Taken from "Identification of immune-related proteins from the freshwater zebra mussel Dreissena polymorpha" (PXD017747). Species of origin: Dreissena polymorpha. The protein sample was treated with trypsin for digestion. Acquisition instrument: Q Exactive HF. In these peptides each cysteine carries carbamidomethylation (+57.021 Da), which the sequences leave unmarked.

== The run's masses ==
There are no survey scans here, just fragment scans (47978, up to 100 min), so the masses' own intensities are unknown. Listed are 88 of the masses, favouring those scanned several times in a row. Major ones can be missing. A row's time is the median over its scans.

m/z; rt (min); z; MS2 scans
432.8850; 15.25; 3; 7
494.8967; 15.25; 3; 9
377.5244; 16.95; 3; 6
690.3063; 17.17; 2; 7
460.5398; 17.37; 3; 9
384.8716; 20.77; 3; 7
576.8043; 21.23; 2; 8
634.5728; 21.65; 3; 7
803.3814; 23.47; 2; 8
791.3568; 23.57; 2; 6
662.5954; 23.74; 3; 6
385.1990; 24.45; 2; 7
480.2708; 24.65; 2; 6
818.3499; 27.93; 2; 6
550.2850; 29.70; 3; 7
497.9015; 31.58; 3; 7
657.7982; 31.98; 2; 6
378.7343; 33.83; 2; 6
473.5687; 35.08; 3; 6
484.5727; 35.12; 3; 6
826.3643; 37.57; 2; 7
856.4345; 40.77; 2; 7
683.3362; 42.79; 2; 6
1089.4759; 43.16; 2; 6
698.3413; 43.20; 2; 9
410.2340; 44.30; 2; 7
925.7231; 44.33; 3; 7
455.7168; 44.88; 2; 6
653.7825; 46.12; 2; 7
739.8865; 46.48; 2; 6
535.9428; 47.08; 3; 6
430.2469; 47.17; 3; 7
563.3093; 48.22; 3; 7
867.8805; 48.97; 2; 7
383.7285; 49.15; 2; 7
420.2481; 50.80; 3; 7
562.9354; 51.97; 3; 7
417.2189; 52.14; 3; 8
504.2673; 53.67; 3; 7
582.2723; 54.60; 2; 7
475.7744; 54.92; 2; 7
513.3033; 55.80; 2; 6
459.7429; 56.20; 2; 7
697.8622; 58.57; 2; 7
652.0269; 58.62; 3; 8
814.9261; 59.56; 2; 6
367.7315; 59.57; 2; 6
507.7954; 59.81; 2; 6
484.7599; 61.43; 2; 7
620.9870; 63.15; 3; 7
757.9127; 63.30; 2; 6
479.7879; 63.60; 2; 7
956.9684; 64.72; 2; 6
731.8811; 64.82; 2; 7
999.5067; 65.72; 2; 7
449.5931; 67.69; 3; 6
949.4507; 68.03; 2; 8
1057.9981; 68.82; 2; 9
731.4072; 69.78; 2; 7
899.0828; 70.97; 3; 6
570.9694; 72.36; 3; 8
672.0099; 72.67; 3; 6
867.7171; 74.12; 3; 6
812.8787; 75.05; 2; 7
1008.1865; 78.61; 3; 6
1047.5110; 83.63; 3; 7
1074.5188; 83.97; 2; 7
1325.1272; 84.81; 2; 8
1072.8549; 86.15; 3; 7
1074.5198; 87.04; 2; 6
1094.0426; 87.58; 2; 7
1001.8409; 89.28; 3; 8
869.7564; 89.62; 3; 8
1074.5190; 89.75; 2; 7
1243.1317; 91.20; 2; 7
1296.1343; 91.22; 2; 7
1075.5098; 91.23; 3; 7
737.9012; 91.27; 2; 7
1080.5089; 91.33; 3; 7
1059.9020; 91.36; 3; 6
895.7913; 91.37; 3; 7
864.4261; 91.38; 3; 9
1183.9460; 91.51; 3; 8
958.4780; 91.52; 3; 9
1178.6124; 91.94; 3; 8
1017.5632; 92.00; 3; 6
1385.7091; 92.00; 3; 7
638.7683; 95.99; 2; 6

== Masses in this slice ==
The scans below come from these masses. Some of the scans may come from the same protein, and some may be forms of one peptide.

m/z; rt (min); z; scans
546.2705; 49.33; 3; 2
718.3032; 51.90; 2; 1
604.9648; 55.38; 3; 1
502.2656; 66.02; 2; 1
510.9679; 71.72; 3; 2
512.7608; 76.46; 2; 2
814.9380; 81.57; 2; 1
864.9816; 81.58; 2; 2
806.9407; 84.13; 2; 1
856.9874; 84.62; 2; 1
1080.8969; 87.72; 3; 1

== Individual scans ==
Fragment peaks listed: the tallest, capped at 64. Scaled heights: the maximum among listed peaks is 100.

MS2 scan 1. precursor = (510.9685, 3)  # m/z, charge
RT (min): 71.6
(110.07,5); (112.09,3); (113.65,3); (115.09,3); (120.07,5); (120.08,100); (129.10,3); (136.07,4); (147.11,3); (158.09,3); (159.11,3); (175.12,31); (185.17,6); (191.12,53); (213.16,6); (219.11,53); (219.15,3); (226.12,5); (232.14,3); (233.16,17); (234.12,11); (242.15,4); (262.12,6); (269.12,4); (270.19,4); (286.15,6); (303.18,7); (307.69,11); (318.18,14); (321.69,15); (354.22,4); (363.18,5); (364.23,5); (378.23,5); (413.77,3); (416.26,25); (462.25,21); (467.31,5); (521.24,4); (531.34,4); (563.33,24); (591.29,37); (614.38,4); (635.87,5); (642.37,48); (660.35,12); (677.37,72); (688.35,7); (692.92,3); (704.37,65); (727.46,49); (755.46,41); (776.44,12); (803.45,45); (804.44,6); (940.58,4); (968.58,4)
Assigned peaks: 120.08 (imm(F)); 677.37 (y5); 727.46 (a6); 642.37 (b5); 755.46 (b6); 175.12 (y1); 416.26 (y3); 563.33 (y4); 233.16 (a2); 321.69 (b5²⁺); 660.35 (y5-NH3); 776.44 (y6); 234.12 (int(NF-CO)); 303.18 (y2); 286.15 (y2-NH3); 185.17 (int(LV-CO)); 262.12 (int(NF)); 213.16 (int(LV)); 635.87 (y10²⁺); 226.12 (int(PQ)); 378.23 (b6²⁺); 614.38 (a5); 968.58 (b8); 242.15 (int(QL)); 270.19 (int(LR)); 158.09 (y1-NH3); 112.09 (imm(R-NH3))
Possible peptides:
1. FLRPQLVNFLQR (confidence 99%)
Source protein: Chitin-binding type-2 domain-containing protein (DPMN_064731, A0A9D4CE42)
Likely co-fragmented peptide: AFVLEVMGR/2 at m/z 511.28, with 219.11 (b2); 232.14 (y2); 318.18 (b3); 363.18 (y3); 462.25 (y4); 591.29 (y5); 704.37 (y6); 803.45 (y7)

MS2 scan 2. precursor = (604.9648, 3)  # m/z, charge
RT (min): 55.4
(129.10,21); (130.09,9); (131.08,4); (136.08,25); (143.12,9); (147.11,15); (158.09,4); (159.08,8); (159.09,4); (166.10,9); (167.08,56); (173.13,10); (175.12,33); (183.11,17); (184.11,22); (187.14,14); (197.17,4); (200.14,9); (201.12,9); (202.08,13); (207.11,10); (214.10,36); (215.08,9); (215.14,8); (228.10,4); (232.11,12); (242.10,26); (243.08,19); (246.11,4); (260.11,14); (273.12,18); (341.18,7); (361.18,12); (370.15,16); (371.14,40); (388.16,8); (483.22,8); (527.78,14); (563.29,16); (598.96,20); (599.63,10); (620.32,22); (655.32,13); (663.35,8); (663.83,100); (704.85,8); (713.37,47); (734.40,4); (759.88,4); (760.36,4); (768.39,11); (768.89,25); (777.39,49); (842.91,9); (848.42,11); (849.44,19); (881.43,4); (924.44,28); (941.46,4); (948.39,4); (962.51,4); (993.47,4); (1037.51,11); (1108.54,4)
Assigned peaks: 663.83 (y11²⁺); 777.39 (y13²⁺); 713.37 (y12²⁺); 371.14 (b3-NH3); 175.12 (y1); 924.44 (y7-NH3); 242.10 (b2-H2O); 768.89 (y13-NH3²⁺); 136.08 (imm(Y)); 620.32 (y10²⁺); 598.96 (precursor-H2O³⁺); 243.08 (b2-NH3); 273.12 (int(SNA)); 563.29 (y9²⁺); 370.15 (b3-H2O); 527.78 (y8²⁺); 260.11 (b2); 202.08 (int(SN)); 655.32 (y11-NH3²⁺); 232.11 (a2); 361.18 (y3); 768.39 (y13-H2O²⁺); 1037.51 (y8-NH3); 842.91 (y14²⁺); 388.16 (b3); 704.85 (y12-NH3²⁺); 158.09 (y1-NH3); 1108.54 (y9-NH3); 941.46 (y7)
Possible peptides:
1. QMQVSNALFNYRGER (confidence 99%)
Source protein: Chitin-binding type-2 domain-containing protein (DPMN_064731, A0A9D4CE42)

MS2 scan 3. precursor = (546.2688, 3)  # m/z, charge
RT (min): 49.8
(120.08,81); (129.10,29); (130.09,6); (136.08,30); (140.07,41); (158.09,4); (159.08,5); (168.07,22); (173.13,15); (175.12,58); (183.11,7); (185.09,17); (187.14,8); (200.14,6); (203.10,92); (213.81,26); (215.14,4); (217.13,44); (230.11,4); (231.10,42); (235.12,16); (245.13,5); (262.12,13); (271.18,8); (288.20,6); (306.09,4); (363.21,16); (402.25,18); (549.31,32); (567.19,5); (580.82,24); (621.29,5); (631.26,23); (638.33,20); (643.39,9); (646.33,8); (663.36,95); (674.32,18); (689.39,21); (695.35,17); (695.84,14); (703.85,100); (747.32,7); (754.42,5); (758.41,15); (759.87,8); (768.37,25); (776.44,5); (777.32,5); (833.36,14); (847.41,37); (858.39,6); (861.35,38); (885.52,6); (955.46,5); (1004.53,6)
Assigned peaks: 703.85 (y11²⁺); 663.36 (y5); 203.10 (a2); 120.08 (imm(F)); 175.12 (y1); 231.10 (b2); 861.35 (b7); 549.31 (y4); 768.37 (y12²⁺); 580.82 (y9²⁺); 638.33 (y10²⁺); 402.25 (y3); 695.35 (y11-NH3²⁺); 833.36 (a7); 262.12 (int(NF)); 271.18 (y2-NH3); 759.87 (y12-NH3²⁺); 646.33 (y5-NH3); 747.32 (b6); 1004.53 (y8); 288.20 (y2); 776.44 (y6); 158.09 (y1-NH3)
Possible peptides:
1. TEMDRNNINFNIR (confidence 99%)
Source protein: Chitin-binding type-2 domain-containing protein (DPMN_064731, A0A9D4CE42)

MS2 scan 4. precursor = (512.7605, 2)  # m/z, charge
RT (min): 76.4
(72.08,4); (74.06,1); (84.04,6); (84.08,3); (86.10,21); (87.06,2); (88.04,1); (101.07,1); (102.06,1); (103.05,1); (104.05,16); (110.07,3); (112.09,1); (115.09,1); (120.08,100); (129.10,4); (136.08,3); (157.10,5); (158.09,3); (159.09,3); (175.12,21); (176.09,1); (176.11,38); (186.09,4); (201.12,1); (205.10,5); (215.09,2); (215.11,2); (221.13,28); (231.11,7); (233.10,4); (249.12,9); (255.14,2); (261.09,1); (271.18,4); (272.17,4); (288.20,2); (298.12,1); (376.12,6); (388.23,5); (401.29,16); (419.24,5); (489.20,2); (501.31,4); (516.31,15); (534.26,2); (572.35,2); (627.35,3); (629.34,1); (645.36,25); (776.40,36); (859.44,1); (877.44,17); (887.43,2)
Assigned peaks: 120.08 (imm(F)); 776.40 (y6); 221.13 (a2); 645.36 (y5); 86.10 (imm(L/I)); 175.12 (y1); 877.44 (y7); 104.05 (imm(M)); 401.29 (y3); 516.31 (y4); 249.12 (b2); 231.11 (b2-H2O); 376.12 (int(MED)); 84.04 (imm(E-H2O)); 205.10 (int(TM-CO)); 271.18 (y2-NH3); 233.10 (int(TM)); 158.09 (y1-NH3); 627.35 (y5-H2O); 288.20 (y2); 489.20 (int(MEDL)); 215.09 (int(TM-H2O)); 88.04 (imm(D)); 74.06 (imm(T)); 112.09 (imm(R-NH3)); 859.44 (y7-H2O); 102.06 (imm(E)); 261.09 (int(ME))
Possible peptides:
1. FTMEDLIR (confidence 99%)
Source protein: Chitin-binding type-2 domain-containing protein (DPMN_064731, A0A9D4CE42)

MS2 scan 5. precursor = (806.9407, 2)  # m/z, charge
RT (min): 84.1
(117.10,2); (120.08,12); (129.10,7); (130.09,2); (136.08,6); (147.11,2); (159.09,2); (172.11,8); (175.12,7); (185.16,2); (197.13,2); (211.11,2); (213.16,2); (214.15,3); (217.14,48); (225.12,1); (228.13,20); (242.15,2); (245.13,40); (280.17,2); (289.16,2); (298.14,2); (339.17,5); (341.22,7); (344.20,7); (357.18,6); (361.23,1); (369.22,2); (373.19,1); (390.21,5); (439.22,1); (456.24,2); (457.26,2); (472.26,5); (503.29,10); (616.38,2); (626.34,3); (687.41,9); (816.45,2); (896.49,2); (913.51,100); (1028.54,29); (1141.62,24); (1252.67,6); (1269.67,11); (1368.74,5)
Assigned peaks: 913.51 (y9); 217.14 (a2); 245.13 (b2); 1028.54 (y10); 1141.62 (y11); 228.13 (int(VQ)); 1269.67 (y12); 503.29 (y5); 687.41 (y7); 344.20 (b3); 341.22 (int(IVQ)); 175.12 (y1); 357.18 (int(QLD)); 390.21 (y4); 1368.74 (y13); 472.26 (b4); 626.34 (y12-H2O²⁺); 214.15 (int(QL-CO)); 616.38 (y6); 457.26 (y9²⁺); 289.16 (y3); 456.24 (int(VQLD)); 185.16 (int(IV-CO)); 298.14 (int(PEA)); 213.16 (int(IV)); 242.15 (int(QL)); 816.45 (y8); 896.49 (y9-NH3)
Possible peptides:
1. MIVQLDPEAILTGGR (confidence 99%)
Source protein: Chitin-binding type-2 domain-containing protein (DPMN_064731, A0A9D4CE42)

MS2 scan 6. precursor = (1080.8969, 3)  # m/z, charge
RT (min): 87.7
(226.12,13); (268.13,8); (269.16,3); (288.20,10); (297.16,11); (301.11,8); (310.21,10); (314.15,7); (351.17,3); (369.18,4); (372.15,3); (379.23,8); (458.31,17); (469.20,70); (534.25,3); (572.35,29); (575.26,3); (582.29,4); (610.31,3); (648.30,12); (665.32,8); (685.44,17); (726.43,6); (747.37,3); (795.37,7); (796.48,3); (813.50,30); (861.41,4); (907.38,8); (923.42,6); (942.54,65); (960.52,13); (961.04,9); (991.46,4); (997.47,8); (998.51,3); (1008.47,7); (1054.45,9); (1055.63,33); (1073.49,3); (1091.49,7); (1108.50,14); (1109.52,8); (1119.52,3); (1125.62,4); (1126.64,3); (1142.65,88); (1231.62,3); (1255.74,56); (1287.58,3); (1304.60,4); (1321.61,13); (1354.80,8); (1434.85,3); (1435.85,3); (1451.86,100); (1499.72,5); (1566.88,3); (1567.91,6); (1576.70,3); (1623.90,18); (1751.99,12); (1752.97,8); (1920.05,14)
Assigned peaks: 1451.86 (y13); 1142.65 (y10); 469.20 (int(PAGAGD)); 942.54 (y8); 1255.74 (y11); 1055.63 (y9); 813.50 (y7); 572.35 (y5); 1623.90 (y15); 685.44 (y6); 458.31 (y4); 1920.05 (y19); 226.12 (int(QP)); 1321.61 (b12); 960.52 (y19²⁺); 648.30 (int(PSTTFN)); 1751.99 (y17); 297.16 (int(QPA)); 288.20 (y2); 310.21 (int(PVL)); 301.11 (int(GAGD)); 1354.80 (y12); 1008.47 (b9); 314.15 (int(QGQ)); 726.43 (y13²⁺); 1304.60 (b12-NH3); 369.18 (int(GDPV)); 991.46 (b9-NH3); 582.29 (b6-H2O); 1125.62 (y10-NH3); 861.41 (b8); 1435.85 (y13-NH3 M+1); 534.25 (int(PSTTF)); 1434.85 (y13-NH3); 1119.52 (b10-NH3); 1566.88 (y14); 747.37 (b7)
Possible peptides:
1. VNPSTTFNFQGQPAGAGDPVLSIEQLNGLLR (confidence 99%)
Source protein: Chitin-binding type-2 domain-containing protein (DPMN_064731, A0A9D4CE42)

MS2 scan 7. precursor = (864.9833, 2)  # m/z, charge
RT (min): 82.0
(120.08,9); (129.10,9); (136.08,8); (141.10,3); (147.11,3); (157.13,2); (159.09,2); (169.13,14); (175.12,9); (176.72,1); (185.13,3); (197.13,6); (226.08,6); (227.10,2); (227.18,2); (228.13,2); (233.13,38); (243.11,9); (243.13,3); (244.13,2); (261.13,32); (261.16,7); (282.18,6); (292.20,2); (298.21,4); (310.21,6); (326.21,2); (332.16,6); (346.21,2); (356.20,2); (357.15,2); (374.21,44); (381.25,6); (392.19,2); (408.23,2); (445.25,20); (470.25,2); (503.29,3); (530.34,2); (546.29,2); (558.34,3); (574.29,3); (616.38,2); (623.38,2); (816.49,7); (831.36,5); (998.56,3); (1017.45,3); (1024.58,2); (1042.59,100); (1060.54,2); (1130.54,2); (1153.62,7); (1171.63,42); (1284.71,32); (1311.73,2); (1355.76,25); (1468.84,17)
Assigned peaks: 1042.59 (y10); 374.21 (b3); 1171.63 (y11); 233.13 (a2); 261.13 (b2); 1284.71 (y12); 1355.76 (y13); 445.25 (b4); 1468.84 (y14); 175.12 (y1); 816.49 (y8); 1153.62 (y11-H2O); 310.21 (b3-CH4SO); 381.25 (b4-CH4SO); 197.13 (b2-CH4SO); 243.13 (int(LE)); 185.13 (int(LA)); 558.34 (b5); 503.29 (y5); 228.13 (int(GGL)); 227.10 (int(EP)); 227.18 (int(IL)); 623.38 (b6-CH4SO); 530.34 (a5); 346.21 (a3); 1024.58 (y10-H2O); 356.20 (b3-H2O); 616.38 (y6); 157.13 (int(LA-CO))
Possible peptides:
1. M(ox)ILALEPETVLTGGLR (confidence 99%)
Source protein: Chitin-binding type-2 domain-containing protein (DPMN_064731, A0A9D4CE42)

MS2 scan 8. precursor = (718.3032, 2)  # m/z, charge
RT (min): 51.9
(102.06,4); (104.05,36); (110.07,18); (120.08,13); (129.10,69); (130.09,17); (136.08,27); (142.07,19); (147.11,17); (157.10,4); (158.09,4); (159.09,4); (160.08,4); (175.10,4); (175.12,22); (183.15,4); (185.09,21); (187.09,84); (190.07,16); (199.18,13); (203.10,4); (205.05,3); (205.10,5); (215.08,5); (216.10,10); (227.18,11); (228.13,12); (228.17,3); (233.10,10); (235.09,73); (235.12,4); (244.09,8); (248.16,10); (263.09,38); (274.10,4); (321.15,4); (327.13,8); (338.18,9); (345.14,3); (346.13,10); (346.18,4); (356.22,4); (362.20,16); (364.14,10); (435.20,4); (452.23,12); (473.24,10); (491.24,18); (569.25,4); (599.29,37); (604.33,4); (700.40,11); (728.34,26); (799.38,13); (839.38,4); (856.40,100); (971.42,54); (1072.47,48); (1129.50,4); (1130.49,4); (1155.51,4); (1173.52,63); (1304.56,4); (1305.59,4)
Assigned peaks: 856.40 (y7); 235.09 (a2); 1173.52 (y10); 971.42 (y8); 1072.47 (y9); 263.09 (b2); 599.29 (y4); 104.05 (imm(M)); 136.08 (imm(Y)); 728.34 (y5); 175.12 (y1); 185.09 (int(TT-H2O)); 120.08 (imm(F)); 799.38 (y6); 452.23 (y3); 364.14 (b3); 233.10 (int(MT)); 346.13 (b3-H2O); 338.18 (y2); 244.09 (int(DGA)); 205.10 (int(MT-CO)); 215.08 (int(MT-H2O)); 102.06 (imm(E)); 203.10 (int(TT)); 1304.56 (y11); 435.20 (y3-NH3); 1155.51 (y10-H2O); 321.15 (y2-NH3); 158.09 (y1-NH3); 274.10 (int(TDG))
Possible peptides:
1. MMTTDGAEFNYR (confidence 99%)
Source protein: Chitin-binding type-2 domain-containing protein (DPMN_064731, A0A9D4CE42)

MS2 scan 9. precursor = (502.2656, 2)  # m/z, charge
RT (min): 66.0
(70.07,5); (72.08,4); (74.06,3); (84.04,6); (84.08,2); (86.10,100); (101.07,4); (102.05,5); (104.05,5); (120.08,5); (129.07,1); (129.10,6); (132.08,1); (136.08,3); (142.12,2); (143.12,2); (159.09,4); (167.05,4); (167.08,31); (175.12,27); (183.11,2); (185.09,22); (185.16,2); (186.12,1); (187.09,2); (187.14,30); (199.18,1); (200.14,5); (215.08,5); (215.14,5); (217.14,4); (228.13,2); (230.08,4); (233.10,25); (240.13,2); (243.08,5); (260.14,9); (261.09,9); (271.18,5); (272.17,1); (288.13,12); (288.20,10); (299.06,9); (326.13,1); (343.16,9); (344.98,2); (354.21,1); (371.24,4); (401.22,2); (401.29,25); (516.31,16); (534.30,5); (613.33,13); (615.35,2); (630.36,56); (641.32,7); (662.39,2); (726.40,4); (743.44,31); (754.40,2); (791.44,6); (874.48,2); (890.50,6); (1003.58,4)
Assigned peaks: 86.10 (imm(L/I)); 630.36 (y5); 743.44 (y6); 175.12 (y1); 233.10 (a2); 401.29 (y3); 516.31 (y4); 613.33 (y5-NH3); 288.20 (y2); 343.16 (int(IND)); 261.09 (b2); 84.04 (imm(E-H2O)); 271.18 (y2-NH3); 102.05 (a1); 243.08 (b2-H2O); 200.14 (int(IN-CO)); 104.05 (imm(M)); 230.08 (int(ND)); 228.13 (int(IN)); 874.48 (y7)
Possible peptides:
1. EMINDLLR (confidence 99%)
Source protein: Chitin-binding type-2 domain-containing protein (DPMN_064731, A0A9D4CE42)
Likely co-fragmented peptide: TLTWLVEKYPVR/3 at m/z 502.29, with 215.14 (b2); 371.24 (y3); 534.30 (y4); 791.44 (y6); 890.50 (y7)

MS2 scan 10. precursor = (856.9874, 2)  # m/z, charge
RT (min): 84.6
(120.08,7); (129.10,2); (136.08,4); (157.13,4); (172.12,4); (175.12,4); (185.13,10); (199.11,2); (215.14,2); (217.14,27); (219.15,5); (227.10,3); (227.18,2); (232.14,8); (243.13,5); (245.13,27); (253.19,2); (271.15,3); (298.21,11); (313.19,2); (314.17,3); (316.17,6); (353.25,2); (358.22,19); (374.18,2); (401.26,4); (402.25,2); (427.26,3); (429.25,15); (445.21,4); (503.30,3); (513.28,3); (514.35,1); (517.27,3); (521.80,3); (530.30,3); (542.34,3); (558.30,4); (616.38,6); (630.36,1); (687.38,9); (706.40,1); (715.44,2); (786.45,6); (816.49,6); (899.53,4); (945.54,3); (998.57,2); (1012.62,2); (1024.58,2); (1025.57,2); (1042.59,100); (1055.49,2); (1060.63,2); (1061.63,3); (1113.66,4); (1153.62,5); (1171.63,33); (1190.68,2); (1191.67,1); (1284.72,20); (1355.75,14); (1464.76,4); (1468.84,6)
Compared with scan 7, the neutral mass is about 15.99 Da lighter. Shared peaks include scan 7's y5, y6, y8, y10, y11, y12, y13 and y14. Shifted by that mass: scan 7's b2 to 245.13, b3 to 358.22, b4 to 429.25, b5 to 542.34.
Assigned peaks: 1042.59 (y10); 1171.63 (y11); 245.13 (b2); 217.14 (a2); 1284.72 (y12); 358.22 (b3); 429.25 (b4); 1355.75 (y13); 298.21 (int(ILA)); 185.13 (int(LA)); 816.49 (y8); 1468.84 (y14); 616.38 (y6); 243.13 (int(LE)); 1153.62 (y11-H2O); 175.12 (y1); 157.13 (int(LA-CO)); 401.26 (a4); 314.17 (int(ALE)); 227.10 (int(EP)); 503.30 (y5); 945.54 (y9); 542.34 (b5); 521.80 (y10²⁺); 1025.57 (y10-NH3); 715.44 (y7); 227.18 (int(IL)); 402.25 (y4); 1024.58 (y10-H2O); 215.14 (int(LT)); 199.11 (int(EP-CO)); 514.35 (a5)
Possible peptides:
1. MILALEPETVLTGGLR (confidence 99%)
Source protein: Chitin-binding type-2 domain-containing protein (DPMN_064731, A0A9D4CE42)

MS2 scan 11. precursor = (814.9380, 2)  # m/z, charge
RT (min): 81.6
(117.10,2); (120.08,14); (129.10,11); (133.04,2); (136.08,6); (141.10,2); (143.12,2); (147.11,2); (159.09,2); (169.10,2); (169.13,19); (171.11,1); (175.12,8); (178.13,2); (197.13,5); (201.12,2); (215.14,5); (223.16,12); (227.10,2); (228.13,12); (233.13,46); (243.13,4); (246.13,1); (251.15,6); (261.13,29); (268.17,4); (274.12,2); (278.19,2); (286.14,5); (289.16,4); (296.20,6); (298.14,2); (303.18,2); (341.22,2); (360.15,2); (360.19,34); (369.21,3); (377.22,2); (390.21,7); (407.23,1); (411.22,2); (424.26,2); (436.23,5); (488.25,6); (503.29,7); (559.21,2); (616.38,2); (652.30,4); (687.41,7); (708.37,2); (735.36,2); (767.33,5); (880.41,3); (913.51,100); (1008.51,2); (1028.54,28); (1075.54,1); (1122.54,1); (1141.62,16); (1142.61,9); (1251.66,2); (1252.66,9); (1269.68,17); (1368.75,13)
Relative to scan 5, the neutral mass is about 15.99 Da heavier. The peaks in common include scan 5's y5, y6, y7, y9, y10, y11, y12 and y13. Shifted by that mass: scan 5's b2 to 261.13, b3 to 360.19, b4 to 488.25.
Assigned peaks: 913.51 (y9); 233.13 (a2); 360.19 (b3); 261.13 (b2); 1028.54 (y10); 1269.68 (y12); 1141.62 (y11); 1368.75 (y13); 228.13 (int(VQ)); 1252.66 (y12-NH3); 175.12 (y1); 687.41 (y7); 503.29 (y5); 390.21 (y4); 488.25 (b4); 296.20 (b3-CH4SO); 215.14 (int(LT)); 197.13 (b2-CH4SO); 289.16 (y3); 616.38 (y6); 298.14 (int(PEA)); 1251.66 (y12-H2O); 341.22 (int(IVQ)); 424.26 (b4-CH4SO); 411.22 (int(PEAI)); 227.10 (int(PE))
Possible peptides:
1. M(ox)IVQLDPEAILTGGR (confidence 99%)
Source protein: Chitin-binding type-2 domain-containing protein (DPMN_064731, A0A9D4CE42)
Likely co-fragmented peptide: HISALYGFDAMINKLDTDFNR/3 at m/z 814.40, with 251.15 (b2); 652.30 (y5); 767.33 (y6); 880.41 (y7); 1008.51 (y8)

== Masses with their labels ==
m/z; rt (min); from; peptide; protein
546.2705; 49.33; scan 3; TEMDRNNINFNIR; Chitin-binding type-2 domain-containing protein (A0A9D4CE42)
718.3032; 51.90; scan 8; MMTTDGAEFNYR; Chitin-binding type-2 domain-containing protein (A0A9D4CE42)
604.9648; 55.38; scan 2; QMQVSNALFNYRGER; Chitin-binding type-2 domain-containing protein (A0A9D4CE42)
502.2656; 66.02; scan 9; EMINDLLR; Chitin-binding type-2 domain-containing protein (A0A9D4CE42)
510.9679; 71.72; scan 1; FLRPQLVNFLQR; Chitin-binding type-2 domain-containing protein (A0A9D4CE42)
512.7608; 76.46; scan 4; FTMEDLIR; Chitin-binding type-2 domain-containing protein (A0A9D4CE42)
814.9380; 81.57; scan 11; M(ox)IVQLDPEAILTGGR; Chitin-binding type-2 domain-containing protein (A0A9D4CE42)
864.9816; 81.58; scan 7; M(ox)ILALEPETVLTGGLR; Chitin-binding type-2 domain-containing protein (A0A9D4CE42)
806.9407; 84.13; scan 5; MIVQLDPEAILTGGR; Chitin-binding type-2 domain-containing protein (A0A9D4CE42)
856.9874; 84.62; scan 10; MILALEPETVLTGGLR; Chitin-binding type-2 domain-containing protein (A0A9D4CE42)
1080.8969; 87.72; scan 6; VNPSTTFNFQGQPAGAGDPVLSIEQLNGLLR; Chitin-binding type-2 domain-containing protein (A0A9D4CE42)

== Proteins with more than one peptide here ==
- Scans 1, 2, 3, 4, 5, 6, 7, 8, 9, 10 and 11: 9 peptides of Chitin-binding type-2 domain-containing protein (DPMN_064731, A0A9D4CE42). These scans cover residues 34-48, 117-124, 158-173, 189-203, 249-260, 309-321, 488-499, 525-532 and 620-650 of its 1800 residues.